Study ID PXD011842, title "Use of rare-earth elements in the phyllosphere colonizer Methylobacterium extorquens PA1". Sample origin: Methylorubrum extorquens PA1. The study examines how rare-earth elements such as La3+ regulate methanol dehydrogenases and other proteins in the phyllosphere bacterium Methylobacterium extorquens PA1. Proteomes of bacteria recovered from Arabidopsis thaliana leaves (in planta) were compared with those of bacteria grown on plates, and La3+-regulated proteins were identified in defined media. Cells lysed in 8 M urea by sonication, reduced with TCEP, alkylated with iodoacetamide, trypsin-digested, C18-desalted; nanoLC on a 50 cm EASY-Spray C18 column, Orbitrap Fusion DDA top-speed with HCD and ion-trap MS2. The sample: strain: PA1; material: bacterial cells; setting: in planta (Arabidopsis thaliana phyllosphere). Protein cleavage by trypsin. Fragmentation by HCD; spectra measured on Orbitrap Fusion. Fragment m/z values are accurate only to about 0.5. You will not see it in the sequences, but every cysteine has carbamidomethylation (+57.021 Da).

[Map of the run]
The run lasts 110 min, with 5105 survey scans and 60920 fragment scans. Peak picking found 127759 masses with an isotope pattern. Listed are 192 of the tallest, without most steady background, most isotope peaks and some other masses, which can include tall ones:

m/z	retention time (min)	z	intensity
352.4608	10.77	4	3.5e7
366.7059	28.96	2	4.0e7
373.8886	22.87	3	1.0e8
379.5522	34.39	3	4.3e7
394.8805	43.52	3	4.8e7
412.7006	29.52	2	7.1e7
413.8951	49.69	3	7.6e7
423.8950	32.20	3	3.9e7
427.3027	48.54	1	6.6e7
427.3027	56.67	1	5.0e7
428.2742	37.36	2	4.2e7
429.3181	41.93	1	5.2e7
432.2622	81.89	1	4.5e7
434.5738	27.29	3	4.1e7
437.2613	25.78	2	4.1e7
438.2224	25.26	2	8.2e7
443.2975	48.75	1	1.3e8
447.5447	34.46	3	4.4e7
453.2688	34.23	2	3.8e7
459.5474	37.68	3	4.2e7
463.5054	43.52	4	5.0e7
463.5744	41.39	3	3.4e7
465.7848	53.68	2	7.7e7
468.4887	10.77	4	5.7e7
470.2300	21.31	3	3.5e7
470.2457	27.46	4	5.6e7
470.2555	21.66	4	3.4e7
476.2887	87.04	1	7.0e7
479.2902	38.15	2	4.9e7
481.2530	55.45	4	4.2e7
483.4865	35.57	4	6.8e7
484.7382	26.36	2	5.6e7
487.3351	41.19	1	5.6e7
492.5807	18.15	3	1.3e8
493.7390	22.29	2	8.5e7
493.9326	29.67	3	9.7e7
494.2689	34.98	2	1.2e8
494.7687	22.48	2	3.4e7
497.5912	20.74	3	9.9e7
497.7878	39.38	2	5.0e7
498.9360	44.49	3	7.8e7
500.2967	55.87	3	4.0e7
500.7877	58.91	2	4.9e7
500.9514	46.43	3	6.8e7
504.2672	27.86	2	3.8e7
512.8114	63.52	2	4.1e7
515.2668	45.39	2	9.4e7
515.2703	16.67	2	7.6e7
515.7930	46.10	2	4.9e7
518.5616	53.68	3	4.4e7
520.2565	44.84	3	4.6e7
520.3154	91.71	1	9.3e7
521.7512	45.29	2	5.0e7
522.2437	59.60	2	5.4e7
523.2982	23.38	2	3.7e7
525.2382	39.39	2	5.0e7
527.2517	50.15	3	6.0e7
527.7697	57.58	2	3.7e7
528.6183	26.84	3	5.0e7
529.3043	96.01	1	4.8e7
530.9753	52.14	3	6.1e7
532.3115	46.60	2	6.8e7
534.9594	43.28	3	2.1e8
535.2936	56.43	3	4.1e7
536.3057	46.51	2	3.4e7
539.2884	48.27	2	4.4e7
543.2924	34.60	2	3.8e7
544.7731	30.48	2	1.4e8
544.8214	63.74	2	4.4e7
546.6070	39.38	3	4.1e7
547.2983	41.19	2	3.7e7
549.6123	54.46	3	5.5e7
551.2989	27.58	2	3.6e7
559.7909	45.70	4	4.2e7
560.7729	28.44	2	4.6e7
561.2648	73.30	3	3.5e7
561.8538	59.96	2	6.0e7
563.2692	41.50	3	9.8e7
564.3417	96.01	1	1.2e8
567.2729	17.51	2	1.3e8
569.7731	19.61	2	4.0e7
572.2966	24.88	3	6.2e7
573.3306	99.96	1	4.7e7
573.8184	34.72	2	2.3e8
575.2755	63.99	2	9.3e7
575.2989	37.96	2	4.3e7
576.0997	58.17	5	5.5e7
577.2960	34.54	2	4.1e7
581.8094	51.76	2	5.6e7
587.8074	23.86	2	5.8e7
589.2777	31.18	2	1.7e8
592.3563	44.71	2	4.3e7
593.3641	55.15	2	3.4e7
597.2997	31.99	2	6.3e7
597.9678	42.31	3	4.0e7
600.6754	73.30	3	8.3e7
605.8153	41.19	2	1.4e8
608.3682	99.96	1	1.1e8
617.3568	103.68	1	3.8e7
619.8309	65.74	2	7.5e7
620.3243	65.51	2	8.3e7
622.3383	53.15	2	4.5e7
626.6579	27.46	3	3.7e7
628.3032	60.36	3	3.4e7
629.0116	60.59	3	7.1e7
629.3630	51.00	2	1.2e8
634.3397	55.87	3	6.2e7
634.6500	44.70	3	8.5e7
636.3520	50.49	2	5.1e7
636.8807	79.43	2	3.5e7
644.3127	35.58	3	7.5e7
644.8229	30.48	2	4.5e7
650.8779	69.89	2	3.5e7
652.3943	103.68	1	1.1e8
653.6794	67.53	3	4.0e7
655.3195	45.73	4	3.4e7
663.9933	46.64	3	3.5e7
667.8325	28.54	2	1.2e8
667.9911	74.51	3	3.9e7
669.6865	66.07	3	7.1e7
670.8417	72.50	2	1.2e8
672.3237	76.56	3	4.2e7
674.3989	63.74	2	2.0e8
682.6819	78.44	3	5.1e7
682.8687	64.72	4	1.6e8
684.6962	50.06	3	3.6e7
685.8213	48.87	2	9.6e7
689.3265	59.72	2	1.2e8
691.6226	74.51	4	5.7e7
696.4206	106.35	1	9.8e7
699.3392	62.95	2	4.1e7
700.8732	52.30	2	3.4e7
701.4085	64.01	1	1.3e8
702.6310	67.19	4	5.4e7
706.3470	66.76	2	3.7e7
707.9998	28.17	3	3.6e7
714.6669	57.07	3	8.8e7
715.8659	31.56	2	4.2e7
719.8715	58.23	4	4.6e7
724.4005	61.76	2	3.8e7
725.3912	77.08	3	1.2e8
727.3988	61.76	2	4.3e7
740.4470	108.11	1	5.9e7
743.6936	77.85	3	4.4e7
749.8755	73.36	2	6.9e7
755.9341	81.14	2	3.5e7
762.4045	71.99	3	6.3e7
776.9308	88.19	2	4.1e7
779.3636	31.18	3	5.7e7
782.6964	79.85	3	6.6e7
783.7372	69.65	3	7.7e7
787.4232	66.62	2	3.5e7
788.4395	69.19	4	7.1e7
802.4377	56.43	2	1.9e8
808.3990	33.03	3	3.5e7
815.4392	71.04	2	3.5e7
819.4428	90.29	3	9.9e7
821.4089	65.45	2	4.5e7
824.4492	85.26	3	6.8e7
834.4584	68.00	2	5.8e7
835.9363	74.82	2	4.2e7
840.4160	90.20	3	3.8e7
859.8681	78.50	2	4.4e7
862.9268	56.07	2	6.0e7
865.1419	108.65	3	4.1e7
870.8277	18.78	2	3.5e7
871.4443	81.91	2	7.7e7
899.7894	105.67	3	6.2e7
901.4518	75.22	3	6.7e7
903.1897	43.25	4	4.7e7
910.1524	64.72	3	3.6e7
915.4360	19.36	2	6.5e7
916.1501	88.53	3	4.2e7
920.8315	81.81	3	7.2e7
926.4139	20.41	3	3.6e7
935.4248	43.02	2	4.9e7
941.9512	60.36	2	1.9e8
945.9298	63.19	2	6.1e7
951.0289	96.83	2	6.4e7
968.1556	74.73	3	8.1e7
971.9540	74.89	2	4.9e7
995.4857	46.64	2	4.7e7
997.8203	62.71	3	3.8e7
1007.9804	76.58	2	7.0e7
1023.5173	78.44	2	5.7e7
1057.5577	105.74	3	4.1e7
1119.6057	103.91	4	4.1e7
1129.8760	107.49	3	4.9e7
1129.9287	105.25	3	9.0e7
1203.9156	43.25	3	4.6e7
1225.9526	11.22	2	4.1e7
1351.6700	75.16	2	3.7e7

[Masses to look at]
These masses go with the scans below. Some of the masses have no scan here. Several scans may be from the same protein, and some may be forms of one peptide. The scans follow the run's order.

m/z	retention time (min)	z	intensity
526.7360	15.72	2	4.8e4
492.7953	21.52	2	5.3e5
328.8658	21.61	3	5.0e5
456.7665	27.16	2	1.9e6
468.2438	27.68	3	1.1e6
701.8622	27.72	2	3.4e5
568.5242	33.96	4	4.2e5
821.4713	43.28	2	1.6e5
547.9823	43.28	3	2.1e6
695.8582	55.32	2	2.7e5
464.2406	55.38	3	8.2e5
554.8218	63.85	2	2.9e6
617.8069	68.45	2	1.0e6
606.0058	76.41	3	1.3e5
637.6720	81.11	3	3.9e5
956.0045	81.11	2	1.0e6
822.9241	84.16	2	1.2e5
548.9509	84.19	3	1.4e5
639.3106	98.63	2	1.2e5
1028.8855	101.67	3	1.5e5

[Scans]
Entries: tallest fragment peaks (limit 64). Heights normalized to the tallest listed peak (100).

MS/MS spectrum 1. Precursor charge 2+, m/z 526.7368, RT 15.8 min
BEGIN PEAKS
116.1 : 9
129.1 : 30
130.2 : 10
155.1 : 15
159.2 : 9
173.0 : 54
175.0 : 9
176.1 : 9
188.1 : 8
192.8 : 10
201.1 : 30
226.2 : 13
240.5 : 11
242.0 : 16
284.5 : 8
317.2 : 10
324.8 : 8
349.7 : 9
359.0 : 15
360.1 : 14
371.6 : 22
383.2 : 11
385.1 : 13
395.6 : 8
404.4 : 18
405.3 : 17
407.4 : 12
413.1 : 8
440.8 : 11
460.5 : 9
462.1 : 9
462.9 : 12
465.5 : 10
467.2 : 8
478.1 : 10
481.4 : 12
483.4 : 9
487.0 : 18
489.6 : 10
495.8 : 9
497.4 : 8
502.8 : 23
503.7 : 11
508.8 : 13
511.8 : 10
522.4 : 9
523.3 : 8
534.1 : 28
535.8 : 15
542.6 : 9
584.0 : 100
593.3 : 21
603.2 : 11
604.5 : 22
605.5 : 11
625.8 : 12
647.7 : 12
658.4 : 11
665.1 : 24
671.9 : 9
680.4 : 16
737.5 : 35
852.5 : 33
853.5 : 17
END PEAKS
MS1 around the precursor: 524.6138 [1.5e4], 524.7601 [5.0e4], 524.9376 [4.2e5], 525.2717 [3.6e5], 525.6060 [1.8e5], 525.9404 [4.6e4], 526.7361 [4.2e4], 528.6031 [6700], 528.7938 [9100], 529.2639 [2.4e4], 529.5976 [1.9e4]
Fragment ions: 116.1 [y1] | 522.4 [y4] | 593.3 [y5] | 680.4 [y6] | 737.5 [y7] | 852.5 [y8] | 201.1 [b2] | 173.0 [a2] | 853.5 [y8 isotope]
Putative peptide: AEDGSAYRSP (prob. 99%)
From: MBL fold metallo-hydrolase (BK022_08955, A0A1S1P725, Methylorubrum extorquens)

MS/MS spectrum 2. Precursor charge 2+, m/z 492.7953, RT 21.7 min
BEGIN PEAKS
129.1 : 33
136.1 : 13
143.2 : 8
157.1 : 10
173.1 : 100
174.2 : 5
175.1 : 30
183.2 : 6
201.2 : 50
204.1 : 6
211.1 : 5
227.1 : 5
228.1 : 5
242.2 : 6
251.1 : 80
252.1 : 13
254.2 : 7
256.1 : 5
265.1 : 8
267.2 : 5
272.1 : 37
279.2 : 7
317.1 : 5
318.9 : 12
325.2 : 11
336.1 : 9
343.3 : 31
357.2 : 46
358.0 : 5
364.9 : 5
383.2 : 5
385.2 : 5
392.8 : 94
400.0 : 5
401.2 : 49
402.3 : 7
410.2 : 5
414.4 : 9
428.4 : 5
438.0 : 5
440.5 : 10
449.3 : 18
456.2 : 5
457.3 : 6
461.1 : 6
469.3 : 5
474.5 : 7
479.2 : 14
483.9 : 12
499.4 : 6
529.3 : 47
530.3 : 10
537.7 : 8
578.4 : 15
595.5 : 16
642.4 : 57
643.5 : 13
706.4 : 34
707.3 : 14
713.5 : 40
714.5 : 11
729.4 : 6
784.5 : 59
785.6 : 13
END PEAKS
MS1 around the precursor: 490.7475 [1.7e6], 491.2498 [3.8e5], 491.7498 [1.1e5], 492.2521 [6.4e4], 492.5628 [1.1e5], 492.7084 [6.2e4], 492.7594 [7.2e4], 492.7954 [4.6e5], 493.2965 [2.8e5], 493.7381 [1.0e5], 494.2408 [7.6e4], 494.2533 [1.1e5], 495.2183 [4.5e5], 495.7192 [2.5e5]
Fragment ions: 175.1 [y1] | 401.2 [y3] | 529.3 [y4] | 265.1 [y4^2+] | 642.4 [y5] | 713.5 [y6] | 357.2 [y6^2+] | 784.5 [y7] | 392.8 [y7^2+] | 449.3 [y8^2+] | 201.2 [b2] | 272.1 [b3] | 343.3 [b4] | 456.2 [b5] | 157.1 [y1-H2O] | 383.2 [y3-H2O] | 440.5 [y8-H2O^2+] | 183.2 [b2-H2O] | 254.2 [b3-H2O] | 325.2 [b4-H2O] | 173.1 [a2] | 483.9 [precursor-H2O^2+] | 402.3 [y3 isotope] | 530.3 [y4 isotope] | 643.5 [y5 isotope] | 714.5 [y6 isotope] | 785.6 [y7 isotope]
Putative peptide: SLAALKPER (prob. 99%)
From: MBL fold metallo-hydrolase (BK022_08955, A0A1S1P725, Methylorubrum extorquens)

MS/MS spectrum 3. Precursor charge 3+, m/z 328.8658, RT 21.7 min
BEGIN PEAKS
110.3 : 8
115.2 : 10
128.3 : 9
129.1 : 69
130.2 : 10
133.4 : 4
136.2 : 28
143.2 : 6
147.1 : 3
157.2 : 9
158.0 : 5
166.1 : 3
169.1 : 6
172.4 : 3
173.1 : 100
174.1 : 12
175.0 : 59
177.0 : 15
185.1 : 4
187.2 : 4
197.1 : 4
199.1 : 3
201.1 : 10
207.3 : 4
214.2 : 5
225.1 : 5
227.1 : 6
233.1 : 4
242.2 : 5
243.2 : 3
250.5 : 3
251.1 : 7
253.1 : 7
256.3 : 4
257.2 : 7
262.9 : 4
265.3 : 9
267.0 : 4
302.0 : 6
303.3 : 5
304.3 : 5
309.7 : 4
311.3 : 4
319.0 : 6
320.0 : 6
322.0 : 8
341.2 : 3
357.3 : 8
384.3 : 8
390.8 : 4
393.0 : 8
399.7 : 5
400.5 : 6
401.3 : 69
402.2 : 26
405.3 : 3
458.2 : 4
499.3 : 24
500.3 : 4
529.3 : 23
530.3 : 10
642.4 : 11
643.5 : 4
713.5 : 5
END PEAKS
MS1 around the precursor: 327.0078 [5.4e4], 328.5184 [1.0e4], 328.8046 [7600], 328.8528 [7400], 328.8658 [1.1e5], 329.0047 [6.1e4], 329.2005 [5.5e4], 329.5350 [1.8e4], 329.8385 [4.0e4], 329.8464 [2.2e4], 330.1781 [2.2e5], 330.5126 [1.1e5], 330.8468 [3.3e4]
Same neutral mass as scan 2, in a different charge state and at about the same time. The peaks in common include scan 2's y1, y3, y4, y4^2+, y5, y6 and y6^2+.
Fragment ions: 175.0 [y1] | 401.3 [y3] | 529.3 [y4] | 265.3 [y4^2+] | 642.4 [y5] | 322.0 [y5^2+] | 713.5 [y6] | 357.3 [y6^2+] | 341.2 [b7^2+] | 157.2 [y1-H2O] | 173.1 [a2] | 201.1 [b2 or y3^2+] | 402.2 [y3 isotope] | 530.3 [y4 isotope] | 643.5 [y5 isotope]
Putative peptide: SLAALKPER (prob. 99%)
From: MBL fold metallo-hydrolase (BK022_08955, A0A1S1P725, Methylorubrum extorquens)

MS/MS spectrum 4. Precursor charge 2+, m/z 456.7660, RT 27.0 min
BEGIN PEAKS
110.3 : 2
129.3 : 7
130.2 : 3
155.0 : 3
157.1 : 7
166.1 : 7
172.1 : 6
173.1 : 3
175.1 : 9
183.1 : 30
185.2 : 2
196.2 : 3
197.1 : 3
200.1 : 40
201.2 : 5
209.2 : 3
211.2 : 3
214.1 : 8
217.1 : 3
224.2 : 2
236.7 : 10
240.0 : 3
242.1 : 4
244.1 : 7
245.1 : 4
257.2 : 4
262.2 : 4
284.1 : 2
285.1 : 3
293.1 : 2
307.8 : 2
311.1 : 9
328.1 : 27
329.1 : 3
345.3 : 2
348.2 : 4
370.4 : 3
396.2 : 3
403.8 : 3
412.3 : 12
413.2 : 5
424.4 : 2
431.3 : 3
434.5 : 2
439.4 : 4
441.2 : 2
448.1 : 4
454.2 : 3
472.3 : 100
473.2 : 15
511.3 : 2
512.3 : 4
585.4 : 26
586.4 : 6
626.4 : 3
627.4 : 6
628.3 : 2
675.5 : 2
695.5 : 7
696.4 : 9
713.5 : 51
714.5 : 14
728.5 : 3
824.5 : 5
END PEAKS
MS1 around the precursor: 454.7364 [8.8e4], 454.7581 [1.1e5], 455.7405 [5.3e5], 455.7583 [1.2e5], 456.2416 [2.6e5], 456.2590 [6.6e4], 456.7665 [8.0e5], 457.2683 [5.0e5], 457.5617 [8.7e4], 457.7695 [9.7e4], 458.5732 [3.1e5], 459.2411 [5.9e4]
Fragment ions: 175.1 [y1] | 262.2 [y2] | 472.3 [y4] | 236.7 [y4^2+] | 585.4 [y5] | 713.5 [y6] | 200.1 [b2] | 328.1 [b3] | 441.2 [b4] | 157.1 [y1-H2O] | 244.1 [y2-H2O] | 695.5 [y6-H2O] | 696.4 [y6-NH3] | 412.3 [y7-H2O^2+] | 183.1 [b2-NH3] | 311.1 [b3-NH3] | 172.1 [a2] | 473.2 [y4 isotope] | 586.4 [y5 isotope] | 714.5 [y6 isotope]
Putative peptide: AQQIPISR (prob. 99%)
From: MBL fold metallo-hydrolase (BK022_08955, A0A1S1P725, Methylorubrum extorquens)

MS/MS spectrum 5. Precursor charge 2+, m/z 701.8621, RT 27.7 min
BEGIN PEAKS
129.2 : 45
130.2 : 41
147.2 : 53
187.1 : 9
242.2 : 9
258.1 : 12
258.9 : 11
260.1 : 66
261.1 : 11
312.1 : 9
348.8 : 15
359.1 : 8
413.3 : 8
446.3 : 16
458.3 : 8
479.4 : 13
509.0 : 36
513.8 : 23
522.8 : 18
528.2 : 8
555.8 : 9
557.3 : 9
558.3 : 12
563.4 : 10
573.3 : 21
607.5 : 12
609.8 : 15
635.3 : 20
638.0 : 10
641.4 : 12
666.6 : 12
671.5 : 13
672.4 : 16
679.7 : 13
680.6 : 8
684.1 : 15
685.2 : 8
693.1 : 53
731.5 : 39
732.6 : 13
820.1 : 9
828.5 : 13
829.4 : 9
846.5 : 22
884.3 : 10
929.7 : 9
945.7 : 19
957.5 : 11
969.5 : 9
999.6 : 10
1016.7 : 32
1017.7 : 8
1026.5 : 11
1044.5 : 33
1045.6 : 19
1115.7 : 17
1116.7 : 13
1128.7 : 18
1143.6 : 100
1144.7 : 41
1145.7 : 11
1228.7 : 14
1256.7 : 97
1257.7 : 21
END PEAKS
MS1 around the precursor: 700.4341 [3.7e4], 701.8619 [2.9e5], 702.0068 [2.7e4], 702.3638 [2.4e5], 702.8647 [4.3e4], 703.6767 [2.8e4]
Fragment ions: 147.2 [y1] | 260.1 [y2] | 446.3 [y4] | 731.5 [y6] | 846.5 [y7] | 945.7 [y8] | 1016.7 [y9] | 509.0 [y9^2+] | 573.3 [y10^2+] | 638.0 [y11^2+] | 666.6 [y12^2+] | 129.2 [b2] | 258.1 [b3] | 458.3 [b5] | 557.3 [b6] | 672.4 [b7] | 828.5 [b8] | 957.5 [b9] | 1044.5 [b10] | 1143.6 [b11] | 1256.7 [b12] | 242.2 [y2-H2O] | 558.3 [y5-NH3] | 999.6 [y9-NH3] | 1128.7 [y10-NH3] | 1026.5 [b10-H2O] | 359.1 [y3 or a4] | 693.1 [precursor-H2O^2+] | 732.6 [y6 isotope] | 1017.7 [y9 isotope] | 1045.6 [b10 isotope] | 1144.7 [b11 isotope] | 1257.7 [b12 isotope]
Putative peptide: AGEEAVDRESVLK (prob. 99%)
From: LON peptidase substrate-binding domain-containing protein (BK022_18675, A0A1S1P367, Methylorubrum extorquens)

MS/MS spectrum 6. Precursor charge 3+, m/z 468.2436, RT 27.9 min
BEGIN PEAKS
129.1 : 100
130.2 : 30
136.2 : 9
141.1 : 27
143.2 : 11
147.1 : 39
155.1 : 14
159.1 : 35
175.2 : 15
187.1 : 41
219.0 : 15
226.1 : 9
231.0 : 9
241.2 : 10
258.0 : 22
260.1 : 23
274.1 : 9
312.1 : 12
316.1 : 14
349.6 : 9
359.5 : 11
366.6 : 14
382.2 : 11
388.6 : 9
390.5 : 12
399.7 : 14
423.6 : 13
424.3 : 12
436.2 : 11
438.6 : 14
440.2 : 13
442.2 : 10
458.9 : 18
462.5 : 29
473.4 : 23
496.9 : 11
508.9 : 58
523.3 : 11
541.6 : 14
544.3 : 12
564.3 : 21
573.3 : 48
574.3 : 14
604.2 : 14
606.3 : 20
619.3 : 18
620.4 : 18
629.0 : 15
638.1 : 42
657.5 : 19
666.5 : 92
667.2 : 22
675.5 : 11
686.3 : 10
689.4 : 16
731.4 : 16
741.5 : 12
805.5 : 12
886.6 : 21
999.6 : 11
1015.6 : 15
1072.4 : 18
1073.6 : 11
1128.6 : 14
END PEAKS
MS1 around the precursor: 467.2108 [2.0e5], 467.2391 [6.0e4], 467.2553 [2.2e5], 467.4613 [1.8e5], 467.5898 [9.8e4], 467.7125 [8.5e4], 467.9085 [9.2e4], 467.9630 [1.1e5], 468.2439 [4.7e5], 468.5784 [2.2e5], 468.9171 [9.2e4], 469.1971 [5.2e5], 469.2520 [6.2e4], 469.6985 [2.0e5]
Same neutral mass as scan 5, in a different charge state and at about the same time. The peaks in common include scan 5's b3, y1, y2, y6, y9^2+, y10^2+, y11^2+ and y12^2+.
Fragment ions: 147.1 [y1] | 260.1 [y2] | 731.4 [y6] | 366.6 [y6^2+] | 473.4 [y8^2+] | 316.1 [y8^3+] | 508.9 [y9^2+] | 573.3 [y10^2+] | 638.1 [y11^2+] | 666.5 [y12^2+] | 258.0 [b3] | 440.2 [b5-H2O] | 129.1 [b2 or y1-H2O] | 629.0 [b12^2+ or y11-H2O^2+] | 462.5 [precursor-H2O^3+]
Putative peptide: AGEEAVDRESVLK (prob. 99%)
From: LON peptidase substrate-binding domain-containing protein (BK022_18675, A0A1S1P367, Methylorubrum extorquens)

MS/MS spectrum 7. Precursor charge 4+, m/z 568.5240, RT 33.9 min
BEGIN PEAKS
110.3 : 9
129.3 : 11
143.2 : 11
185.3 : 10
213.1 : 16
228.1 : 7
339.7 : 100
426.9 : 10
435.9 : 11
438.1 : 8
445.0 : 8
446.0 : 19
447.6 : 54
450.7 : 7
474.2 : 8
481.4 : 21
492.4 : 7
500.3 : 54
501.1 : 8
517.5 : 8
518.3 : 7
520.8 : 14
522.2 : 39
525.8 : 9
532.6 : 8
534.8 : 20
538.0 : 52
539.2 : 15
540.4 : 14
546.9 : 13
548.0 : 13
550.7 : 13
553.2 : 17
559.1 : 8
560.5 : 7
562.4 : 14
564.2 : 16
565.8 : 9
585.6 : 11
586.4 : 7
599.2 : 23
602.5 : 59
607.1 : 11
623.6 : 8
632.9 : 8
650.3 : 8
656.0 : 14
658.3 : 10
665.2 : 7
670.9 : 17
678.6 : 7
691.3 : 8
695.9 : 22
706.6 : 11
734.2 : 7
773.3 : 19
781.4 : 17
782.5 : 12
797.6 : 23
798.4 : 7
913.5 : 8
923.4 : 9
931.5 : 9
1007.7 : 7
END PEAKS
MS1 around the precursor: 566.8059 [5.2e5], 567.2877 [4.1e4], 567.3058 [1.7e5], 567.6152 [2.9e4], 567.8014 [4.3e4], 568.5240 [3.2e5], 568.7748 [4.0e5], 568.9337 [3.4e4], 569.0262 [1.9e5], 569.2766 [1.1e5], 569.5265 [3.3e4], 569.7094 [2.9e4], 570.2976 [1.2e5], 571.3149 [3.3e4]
Fragment ions: 678.6 [y5] | 339.7 [y5^2+] | 446.0 [y7^2+] | 538.0 [y9^2+] | 602.5 [y10^2+] | 670.9 [y11^2+] | 447.6 [y11^3+] | 500.3 [y13^3+] | 1007.7 [y17^2+] | 695.9 [y18^3+] | 734.2 [y19^3+] | 658.3 [b6] | 773.3 [b7] | 931.5 [b9] | 534.8 [b10^2+] | 599.2 [b11^2+] | 656.0 [b12^2+] | 691.3 [b13^2+] | 797.6 [b15^2+] | 481.4 [y8^2+ or y12^3+] | 110.3 [H immonium]
Putative peptide: ADAERDDGTHEIAPDLAYRR (prob. 99%)
From: MBL fold metallo-hydrolase (BK022_08955, A0A1S1P725, Methylorubrum extorquens)

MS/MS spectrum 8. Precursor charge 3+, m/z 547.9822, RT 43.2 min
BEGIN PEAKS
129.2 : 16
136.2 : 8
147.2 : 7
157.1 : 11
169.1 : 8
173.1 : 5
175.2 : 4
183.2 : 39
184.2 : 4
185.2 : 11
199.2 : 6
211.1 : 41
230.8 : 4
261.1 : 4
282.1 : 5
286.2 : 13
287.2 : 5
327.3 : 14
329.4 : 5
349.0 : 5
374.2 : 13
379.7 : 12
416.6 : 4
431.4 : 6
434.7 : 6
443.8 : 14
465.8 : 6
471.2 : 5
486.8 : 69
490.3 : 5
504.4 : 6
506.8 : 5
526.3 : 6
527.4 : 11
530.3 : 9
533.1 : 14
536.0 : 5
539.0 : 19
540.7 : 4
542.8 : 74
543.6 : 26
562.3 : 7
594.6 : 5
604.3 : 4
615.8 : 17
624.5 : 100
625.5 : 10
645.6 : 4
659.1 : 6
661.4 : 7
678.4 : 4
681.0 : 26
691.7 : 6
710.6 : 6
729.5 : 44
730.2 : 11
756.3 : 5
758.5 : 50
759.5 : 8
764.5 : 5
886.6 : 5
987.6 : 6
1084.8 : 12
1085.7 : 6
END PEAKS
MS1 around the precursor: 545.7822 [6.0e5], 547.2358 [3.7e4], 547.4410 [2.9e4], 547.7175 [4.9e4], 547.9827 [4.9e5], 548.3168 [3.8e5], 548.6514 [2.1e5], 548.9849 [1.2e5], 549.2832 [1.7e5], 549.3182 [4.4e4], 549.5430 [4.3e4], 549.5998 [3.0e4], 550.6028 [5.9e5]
Fragment ions: 175.2 [y1] | 562.3 [y5] | 661.4 [y6] | 758.5 [y7] | 379.7 [y7^2+] | 886.6 [y8] | 443.8 [y8^2+] | 987.6 [y9] | 1084.8 [y10] | 624.5 [y11^2+] | 681.0 [y12^2+] | 729.5 [y13^2+] | 486.8 [y13^3+] | 185.2 [b2] | 431.4 [y4-NH3] | 530.3 [a5] | 157.1 [a2 or y1-H2O] | 615.8 [y11-H2O^2+ or y11-NH3^2+] | 136.2 [Y immonium] | 759.5 [y7 isotope] | 1085.7 [y10 isotope]
Putative peptide: IAPLYPTKPVNVSSR (prob. 99%)
From: MBL fold metallo-hydrolase (BK022_08955, A0A1S1P725, Methylorubrum extorquens)

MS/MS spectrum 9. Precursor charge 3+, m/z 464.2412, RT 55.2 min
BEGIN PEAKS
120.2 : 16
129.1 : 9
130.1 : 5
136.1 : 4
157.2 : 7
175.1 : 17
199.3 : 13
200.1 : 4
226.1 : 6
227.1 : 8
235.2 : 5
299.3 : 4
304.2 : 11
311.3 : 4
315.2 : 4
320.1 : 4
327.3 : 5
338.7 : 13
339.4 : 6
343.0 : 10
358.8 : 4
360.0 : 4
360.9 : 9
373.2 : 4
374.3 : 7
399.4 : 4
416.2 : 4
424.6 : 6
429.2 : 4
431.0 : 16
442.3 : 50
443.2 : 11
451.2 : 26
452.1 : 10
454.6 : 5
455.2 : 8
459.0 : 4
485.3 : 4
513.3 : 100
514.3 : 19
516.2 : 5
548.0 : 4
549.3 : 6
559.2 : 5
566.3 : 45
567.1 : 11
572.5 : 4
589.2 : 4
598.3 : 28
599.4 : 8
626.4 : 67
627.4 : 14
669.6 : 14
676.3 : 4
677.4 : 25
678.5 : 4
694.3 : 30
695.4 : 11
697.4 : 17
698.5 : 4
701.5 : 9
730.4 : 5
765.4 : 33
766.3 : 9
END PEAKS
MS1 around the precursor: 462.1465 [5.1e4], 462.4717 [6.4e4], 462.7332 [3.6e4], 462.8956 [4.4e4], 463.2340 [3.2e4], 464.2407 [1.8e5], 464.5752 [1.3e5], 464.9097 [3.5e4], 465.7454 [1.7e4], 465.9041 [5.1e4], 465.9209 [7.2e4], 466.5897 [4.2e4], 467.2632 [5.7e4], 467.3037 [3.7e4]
Fragment ions: 175.1 [y1] | 304.2 [y2] | 451.2 [y3] | 566.3 [y4] | 694.3 [y5] | 765.4 [y6] | 327.3 [b3] | 442.3 [b4] | 513.3 [b5] | 626.4 [b6] | 697.4 [b7] | 157.2 [y1-H2O] | 549.3 [y4-NH3] | 676.3 [y5-H2O] | 129.1 [a1] | 299.3 [a3] | 120.2 [F immonium] | 443.2 [b4 isotope] | 452.1 [y3 isotope] | 514.3 [b5 isotope] | 567.1 [y4 isotope] | 627.4 [b6 isotope] | 695.4 [y5 isotope] | 698.5 [b7 isotope] | 766.3 [y6 isotope]
Putative peptide: RGLDALAQDFER (prob. 99%)
From: MBL fold metallo-hydrolase (BK022_08955, A0A1S1P725, Methylorubrum extorquens)

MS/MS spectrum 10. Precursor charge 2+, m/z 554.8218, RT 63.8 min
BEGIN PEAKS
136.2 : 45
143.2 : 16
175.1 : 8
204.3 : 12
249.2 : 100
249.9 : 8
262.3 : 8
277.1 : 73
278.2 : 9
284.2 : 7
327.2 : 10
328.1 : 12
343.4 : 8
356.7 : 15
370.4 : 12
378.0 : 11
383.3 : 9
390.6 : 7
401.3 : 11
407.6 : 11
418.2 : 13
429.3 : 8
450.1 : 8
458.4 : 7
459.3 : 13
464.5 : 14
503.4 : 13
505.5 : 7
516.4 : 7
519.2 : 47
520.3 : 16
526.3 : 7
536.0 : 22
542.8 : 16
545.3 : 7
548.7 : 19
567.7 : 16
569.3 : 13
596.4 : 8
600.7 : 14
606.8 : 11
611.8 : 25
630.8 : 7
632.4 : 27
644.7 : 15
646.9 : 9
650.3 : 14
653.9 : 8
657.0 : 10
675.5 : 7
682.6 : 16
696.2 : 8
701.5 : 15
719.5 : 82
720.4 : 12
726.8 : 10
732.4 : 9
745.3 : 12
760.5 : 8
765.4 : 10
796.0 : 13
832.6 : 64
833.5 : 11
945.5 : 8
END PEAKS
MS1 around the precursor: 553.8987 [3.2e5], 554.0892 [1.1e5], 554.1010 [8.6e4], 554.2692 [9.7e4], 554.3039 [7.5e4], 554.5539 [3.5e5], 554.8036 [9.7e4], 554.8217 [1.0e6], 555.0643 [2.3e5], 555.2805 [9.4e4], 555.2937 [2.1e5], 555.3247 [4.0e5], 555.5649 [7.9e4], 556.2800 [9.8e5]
Fragment ions: 175.1 [y1] | 262.3 [y2] | 418.2 [y4] | 519.2 [y5] | 632.4 [y6] | 719.5 [y7] | 832.6 [y8] | 945.5 [y9] | 277.1 [b2] | 401.3 [y4-NH3] | 459.3 [b4-H2O] | 249.2 [a2] | 520.3 [y5 isotope] | 720.4 [y7 isotope] | 833.5 [y8 isotope]
Putative peptide: YLISLTGVSR (prob. 99%)
From: LON peptidase substrate-binding domain-containing protein (BK022_18675, A0A1S1P367, Methylorubrum extorquens)

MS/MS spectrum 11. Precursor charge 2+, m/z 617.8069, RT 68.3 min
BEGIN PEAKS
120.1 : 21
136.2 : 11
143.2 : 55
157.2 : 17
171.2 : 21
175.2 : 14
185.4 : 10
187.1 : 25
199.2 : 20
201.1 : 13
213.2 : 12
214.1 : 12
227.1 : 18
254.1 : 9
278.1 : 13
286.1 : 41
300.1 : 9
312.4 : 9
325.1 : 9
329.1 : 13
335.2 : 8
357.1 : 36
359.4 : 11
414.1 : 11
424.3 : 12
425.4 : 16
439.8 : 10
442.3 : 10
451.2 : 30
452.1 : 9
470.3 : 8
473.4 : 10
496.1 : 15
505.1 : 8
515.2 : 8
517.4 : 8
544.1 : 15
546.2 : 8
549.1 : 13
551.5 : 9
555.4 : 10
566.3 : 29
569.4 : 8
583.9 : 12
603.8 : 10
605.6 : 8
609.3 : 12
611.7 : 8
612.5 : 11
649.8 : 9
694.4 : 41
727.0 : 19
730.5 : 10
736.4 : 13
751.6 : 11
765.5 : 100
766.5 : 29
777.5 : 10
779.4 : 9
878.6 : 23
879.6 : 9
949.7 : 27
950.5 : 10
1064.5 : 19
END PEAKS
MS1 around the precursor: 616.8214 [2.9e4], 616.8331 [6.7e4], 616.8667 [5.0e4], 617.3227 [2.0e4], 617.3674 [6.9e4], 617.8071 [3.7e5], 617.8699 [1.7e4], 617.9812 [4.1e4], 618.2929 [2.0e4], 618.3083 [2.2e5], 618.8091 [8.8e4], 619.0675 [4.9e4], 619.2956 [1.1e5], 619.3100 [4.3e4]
Against scan 9, the neutral mass is about 156.10 Da lighter. The peaks in common include scan 9's y1, y3, y4, y5 and y6. Shifted by that mass: scan 9's b3 to 171.2 (b2 here), b4 to 286.1 (b3 here), b5 to 357.1 (b4 here), b6 to 470.3 (b5 here).
Fragment ions: 175.2 [y1] | 451.2 [y3] | 566.3 [y4] | 694.4 [y5] | 765.5 [y6] | 878.6 [y7] | 439.8 [y7^2+] | 949.7 [y8] | 1064.5 [y9] | 171.2 [b2] | 286.1 [b3] | 357.1 [b4] | 470.3 [b5] | 157.2 [y1-H2O] | 143.2 [a2] | 329.1 [a4] | 120.1 [F immonium] | 452.1 [y3 isotope] | 879.6 [y7 isotope] | 950.5 [y8 isotope]
Putative peptide: GLDALAQDFER (prob. 99%)
From: MBL fold metallo-hydrolase (BK022_08955, A0A1S1P725, Methylorubrum extorquens)

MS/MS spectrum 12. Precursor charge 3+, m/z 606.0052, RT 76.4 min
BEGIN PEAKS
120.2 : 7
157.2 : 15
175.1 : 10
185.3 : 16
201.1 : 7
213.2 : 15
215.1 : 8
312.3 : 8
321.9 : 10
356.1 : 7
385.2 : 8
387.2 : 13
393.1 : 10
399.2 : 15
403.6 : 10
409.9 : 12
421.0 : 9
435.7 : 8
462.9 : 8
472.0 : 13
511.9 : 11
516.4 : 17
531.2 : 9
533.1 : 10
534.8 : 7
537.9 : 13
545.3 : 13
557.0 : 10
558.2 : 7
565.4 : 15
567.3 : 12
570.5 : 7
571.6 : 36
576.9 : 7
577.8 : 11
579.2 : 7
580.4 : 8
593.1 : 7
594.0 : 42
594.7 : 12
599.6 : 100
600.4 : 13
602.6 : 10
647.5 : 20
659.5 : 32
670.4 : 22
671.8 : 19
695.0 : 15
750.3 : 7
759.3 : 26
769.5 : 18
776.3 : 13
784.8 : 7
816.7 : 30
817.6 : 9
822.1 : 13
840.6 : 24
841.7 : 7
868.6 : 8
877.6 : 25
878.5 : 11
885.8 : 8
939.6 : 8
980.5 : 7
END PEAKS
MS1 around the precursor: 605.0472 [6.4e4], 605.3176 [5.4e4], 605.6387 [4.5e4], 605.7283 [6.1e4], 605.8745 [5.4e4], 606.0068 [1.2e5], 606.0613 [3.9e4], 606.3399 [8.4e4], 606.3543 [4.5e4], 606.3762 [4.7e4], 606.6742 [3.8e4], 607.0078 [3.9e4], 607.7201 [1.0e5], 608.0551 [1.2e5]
Fragment ions: 175.1 [y1] | 387.2 [y3] | 516.4 [y4] | 647.5 [y5] | 877.6 [y7] | 670.4 [b6] | 769.5 [b7] | 385.2 [b7^2+] | 840.6 [b8] | 421.0 [b8^2+] | 939.6 [b9] | 511.9 [b10-H2O^2+] | 841.7 [b8 isotope] | 878.5 [y7 isotope]
Putative peptide: TRAEVLVAVTEMELVR (prob. 99%)
From: LON peptidase substrate-binding domain-containing protein (BK022_18675, A0A1S1P367, Methylorubrum extorquens)

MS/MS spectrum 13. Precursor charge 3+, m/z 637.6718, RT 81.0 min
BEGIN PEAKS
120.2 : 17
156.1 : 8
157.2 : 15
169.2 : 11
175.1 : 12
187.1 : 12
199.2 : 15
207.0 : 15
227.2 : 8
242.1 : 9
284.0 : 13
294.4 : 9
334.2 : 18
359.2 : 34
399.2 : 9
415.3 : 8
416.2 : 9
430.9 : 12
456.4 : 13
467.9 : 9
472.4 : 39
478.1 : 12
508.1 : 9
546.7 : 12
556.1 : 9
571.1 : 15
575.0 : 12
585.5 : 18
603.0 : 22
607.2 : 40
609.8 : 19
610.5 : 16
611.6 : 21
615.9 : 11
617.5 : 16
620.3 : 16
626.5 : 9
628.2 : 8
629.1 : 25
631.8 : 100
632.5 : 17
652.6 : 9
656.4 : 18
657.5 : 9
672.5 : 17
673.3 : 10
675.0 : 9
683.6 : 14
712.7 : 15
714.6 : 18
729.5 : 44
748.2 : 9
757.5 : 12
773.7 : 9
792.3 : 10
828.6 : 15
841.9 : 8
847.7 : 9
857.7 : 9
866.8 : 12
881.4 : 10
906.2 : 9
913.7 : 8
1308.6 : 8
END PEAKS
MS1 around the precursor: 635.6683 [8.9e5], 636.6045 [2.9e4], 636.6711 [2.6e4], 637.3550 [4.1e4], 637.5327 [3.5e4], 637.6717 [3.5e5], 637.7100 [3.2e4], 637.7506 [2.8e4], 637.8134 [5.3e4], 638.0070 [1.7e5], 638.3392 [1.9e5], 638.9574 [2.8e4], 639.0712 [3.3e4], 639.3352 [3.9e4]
Fragment ions: 175.1 [y1] | 359.2 [y3] | 472.4 [y4] | 585.5 [y5] | 672.5 [y6] | 729.5 [y7] | 857.7 [y9] | 628.2 [y13^2+] | 227.2 [b2] | 415.3 [b4] | 656.4 [b6] | 157.2 [y1-H2O] | 683.6 [y14-H2O^2+] | 611.6 [b13-H2O^2+] | 631.8 [precursor-H2O^3+] | 657.5 [b6 isotope] | 673.3 [y6 isotope]
Putative peptide: IIGMIQPDADGAGSLLSPR (prob. 99%)
From: LON peptidase substrate-binding domain-containing protein (BK022_18675, A0A1S1P367, Methylorubrum extorquens)

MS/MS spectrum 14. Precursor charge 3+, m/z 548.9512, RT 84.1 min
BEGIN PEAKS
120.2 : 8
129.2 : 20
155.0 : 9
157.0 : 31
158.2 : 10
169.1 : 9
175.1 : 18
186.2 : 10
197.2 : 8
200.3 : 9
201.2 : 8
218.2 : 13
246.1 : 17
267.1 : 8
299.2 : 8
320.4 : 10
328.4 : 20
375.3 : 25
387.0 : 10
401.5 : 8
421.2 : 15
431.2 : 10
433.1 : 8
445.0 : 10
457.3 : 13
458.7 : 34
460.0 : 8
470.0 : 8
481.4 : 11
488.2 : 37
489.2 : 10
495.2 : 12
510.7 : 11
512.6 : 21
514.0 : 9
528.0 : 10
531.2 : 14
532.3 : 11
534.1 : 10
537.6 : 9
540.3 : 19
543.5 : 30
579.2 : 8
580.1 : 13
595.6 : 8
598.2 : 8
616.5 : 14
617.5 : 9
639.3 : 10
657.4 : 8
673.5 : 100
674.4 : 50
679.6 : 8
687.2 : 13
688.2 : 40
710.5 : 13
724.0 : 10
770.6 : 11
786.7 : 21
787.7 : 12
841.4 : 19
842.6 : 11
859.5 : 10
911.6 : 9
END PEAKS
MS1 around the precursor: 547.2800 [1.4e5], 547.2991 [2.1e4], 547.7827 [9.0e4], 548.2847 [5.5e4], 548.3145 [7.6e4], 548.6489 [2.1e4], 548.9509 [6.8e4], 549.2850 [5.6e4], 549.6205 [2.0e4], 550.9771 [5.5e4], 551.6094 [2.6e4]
Fragment ions: 175.1 [y1] | 246.1 [y2] | 375.3 [y3] | 488.2 [y4] | 616.5 [y5] | 673.5 [y6] | 786.7 [y7] | 129.2 [b2] | 200.3 [b3] | 859.5 [b9] | 157.0 [y1-H2O] | 489.2 [y4 isotope] | 674.4 [y6 isotope]
Putative peptide: AGAQDLMTAIGQIEAR (prob. 99%)
From: C-type cytochrome biogenesis protein CcmI (ccmI, A0AAX3WQA6, Methylorubrum extorquens)

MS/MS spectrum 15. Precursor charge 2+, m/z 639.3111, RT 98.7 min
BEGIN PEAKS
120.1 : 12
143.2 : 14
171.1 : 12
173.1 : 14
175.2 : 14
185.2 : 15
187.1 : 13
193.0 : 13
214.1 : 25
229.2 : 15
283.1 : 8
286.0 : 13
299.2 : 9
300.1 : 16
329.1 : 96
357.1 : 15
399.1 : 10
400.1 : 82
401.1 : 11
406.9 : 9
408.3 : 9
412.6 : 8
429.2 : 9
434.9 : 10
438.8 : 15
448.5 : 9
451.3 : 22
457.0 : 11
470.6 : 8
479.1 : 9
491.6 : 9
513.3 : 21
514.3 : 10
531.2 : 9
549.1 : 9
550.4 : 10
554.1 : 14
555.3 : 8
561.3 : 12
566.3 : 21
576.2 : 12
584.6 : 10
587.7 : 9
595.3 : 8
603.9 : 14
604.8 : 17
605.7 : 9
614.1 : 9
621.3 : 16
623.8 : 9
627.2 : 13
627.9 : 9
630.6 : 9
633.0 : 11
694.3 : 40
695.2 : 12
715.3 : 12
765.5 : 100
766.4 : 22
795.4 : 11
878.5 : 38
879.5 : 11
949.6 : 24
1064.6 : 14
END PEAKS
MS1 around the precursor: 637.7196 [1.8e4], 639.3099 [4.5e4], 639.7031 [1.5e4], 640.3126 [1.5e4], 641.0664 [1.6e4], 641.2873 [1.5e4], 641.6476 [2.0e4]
Relative to scan 11, this peptide measures about 43.01 Da heavier. Recurring here: that scan's y1, y3, y4, y5, y6, y7, y8 and y9. Shifted by that mass: that scan's b2 to 214.1, b3 to 329.1, b4 to 400.1, b5 to 513.3.
Fragment ions: 175.2 [y1] | 451.3 [y3] | 566.3 [y4] | 694.3 [y5] | 765.5 [y6] | 878.5 [y7] | 949.6 [y8] | 1064.6 [y9] | 214.1 [b2] | 329.1 [b3] | 400.1 [b4] | 513.3 [b5] | 630.6 [precursor-H2O^2+] | 120.1 [F immonium] | 401.1 [b4 isotope] | 695.2 [y5 isotope] | 766.4 [y6 isotope] | 879.5 [y7 isotope]
Putative peptide: (carb)-GLDALAQDFER (prob. 90%)
From: MBL fold metallo-hydrolase (BK022_08955, A0A1S1P725, Methylorubrum extorquens)

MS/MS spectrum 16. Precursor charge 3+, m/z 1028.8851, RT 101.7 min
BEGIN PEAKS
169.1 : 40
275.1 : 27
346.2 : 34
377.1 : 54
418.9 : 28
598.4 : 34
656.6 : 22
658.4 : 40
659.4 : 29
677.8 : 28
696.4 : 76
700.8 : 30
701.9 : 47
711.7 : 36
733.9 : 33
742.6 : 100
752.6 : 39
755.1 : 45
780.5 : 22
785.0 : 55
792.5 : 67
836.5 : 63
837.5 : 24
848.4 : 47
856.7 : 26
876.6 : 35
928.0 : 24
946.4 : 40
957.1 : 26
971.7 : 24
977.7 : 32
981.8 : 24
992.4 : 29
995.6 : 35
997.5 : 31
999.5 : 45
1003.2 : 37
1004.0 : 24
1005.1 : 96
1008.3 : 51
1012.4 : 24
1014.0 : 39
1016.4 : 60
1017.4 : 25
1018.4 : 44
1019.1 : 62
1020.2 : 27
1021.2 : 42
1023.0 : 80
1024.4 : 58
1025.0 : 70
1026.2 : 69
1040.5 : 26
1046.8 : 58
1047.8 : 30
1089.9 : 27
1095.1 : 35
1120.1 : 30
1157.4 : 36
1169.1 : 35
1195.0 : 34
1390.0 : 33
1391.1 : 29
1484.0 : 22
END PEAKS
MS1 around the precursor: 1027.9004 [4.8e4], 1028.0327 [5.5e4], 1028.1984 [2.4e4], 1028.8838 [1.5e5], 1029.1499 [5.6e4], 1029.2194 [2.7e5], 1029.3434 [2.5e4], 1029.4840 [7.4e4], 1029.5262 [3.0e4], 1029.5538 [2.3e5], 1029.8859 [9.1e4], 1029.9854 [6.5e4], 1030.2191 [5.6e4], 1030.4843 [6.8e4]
Fragment ions: 836.5 [y8] | 418.9 [y8^2+] | 1046.8 [y10] | 1390.0 [y13] | 1040.5 [b10] | 658.4 [b12^2+] | 742.6 [b14^2+] | 848.4 [b16^2+] | 946.4 [b18^2+] | 1012.4 [a10] | 837.5 [y8 isotope] | 1047.8 [y10 isotope] | 1391.1 [y13 isotope]
Putative peptide: SPQPSCKSPADCPAVIPVFPLPGALLLPR (prob. 90%)
From: LON peptidase substrate-binding domain-containing protein (BK022_18675, A0A1S1P367, Methylorubrum extorquens)

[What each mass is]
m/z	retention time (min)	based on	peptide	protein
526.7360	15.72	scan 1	AEDGSAYRSP	MBL fold metallo-hydrolase (A0A1S1P725)
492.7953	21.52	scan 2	SLAALKPER	MBL fold metallo-hydrolase (A0A1S1P725)
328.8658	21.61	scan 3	SLAALKPER	MBL fold metallo-hydrolase (A0A1S1P725)
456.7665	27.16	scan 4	AQQIPISR	MBL fold metallo-hydrolase (A0A1S1P725)
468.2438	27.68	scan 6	AGEEAVDRESVLK	LON peptidase substrate-binding domain-containing protein (A0A1S1P367)
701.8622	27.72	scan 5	AGEEAVDRESVLK	LON peptidase substrate-binding domain-containing protein (A0A1S1P367)
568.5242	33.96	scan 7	ADAERDDGTHEIAPDLAYRR	MBL fold metallo-hydrolase (A0A1S1P725)
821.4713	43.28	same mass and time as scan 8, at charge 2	IAPLYPTKPVNVSSR	MBL fold metallo-hydrolase (A0A1S1P725)
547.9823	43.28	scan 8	IAPLYPTKPVNVSSR	MBL fold metallo-hydrolase (A0A1S1P725)
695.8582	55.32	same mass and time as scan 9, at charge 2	RGLDALAQDFER	MBL fold metallo-hydrolase (A0A1S1P725)
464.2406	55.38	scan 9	RGLDALAQDFER	MBL fold metallo-hydrolase (A0A1S1P725)
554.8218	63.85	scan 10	YLISLTGVSR	LON peptidase substrate-binding domain-containing protein (A0A1S1P367)
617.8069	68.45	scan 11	GLDALAQDFER	MBL fold metallo-hydrolase (A0A1S1P725)
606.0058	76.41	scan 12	TRAEVLVAVTEMELVR	LON peptidase substrate-binding domain-containing protein (A0A1S1P367)
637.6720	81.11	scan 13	IIGMIQPDADGAGSLLSPR	LON peptidase substrate-binding domain-containing protein (A0A1S1P367)
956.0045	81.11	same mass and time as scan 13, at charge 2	IIGMIQPDADGAGSLLSPR	LON peptidase substrate-binding domain-containing protein (A0A1S1P367)
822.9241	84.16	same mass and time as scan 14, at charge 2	AGAQDLMTAIGQIEAR	ccmI
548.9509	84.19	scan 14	AGAQDLMTAIGQIEAR	ccmI
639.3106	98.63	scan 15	(carb)-GLDALAQDFER	MBL fold metallo-hydrolase (A0A1S1P725)
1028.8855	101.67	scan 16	SPQPSCKSPADCPAVIPVFPLPGALLLPR	LON peptidase substrate-binding domain-containing protein (A0A1S1P367)

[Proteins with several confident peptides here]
- Scans 1, 2, 3, 4, 7, 8, 9, 11 and 15: 7 peptides of MBL fold metallo-hydrolase (BK022_08955, A0A1S1P725, Methylorubrum extorquens). These scans cover residues 2-9, 18-37, 142-156, 239-247, 263-274 and 290-299 of its 299 residues.
- Scans 5, 6, 10, 12, 13 and 16: 5 peptides of LON peptidase substrate-binding domain-containing protein (BK022_18675, A0A1S1P367, Methylorubrum extorquens). These scans cover residues 2-30, 55-73, 94-103, 134-146 and 198-213 of its 222 residues.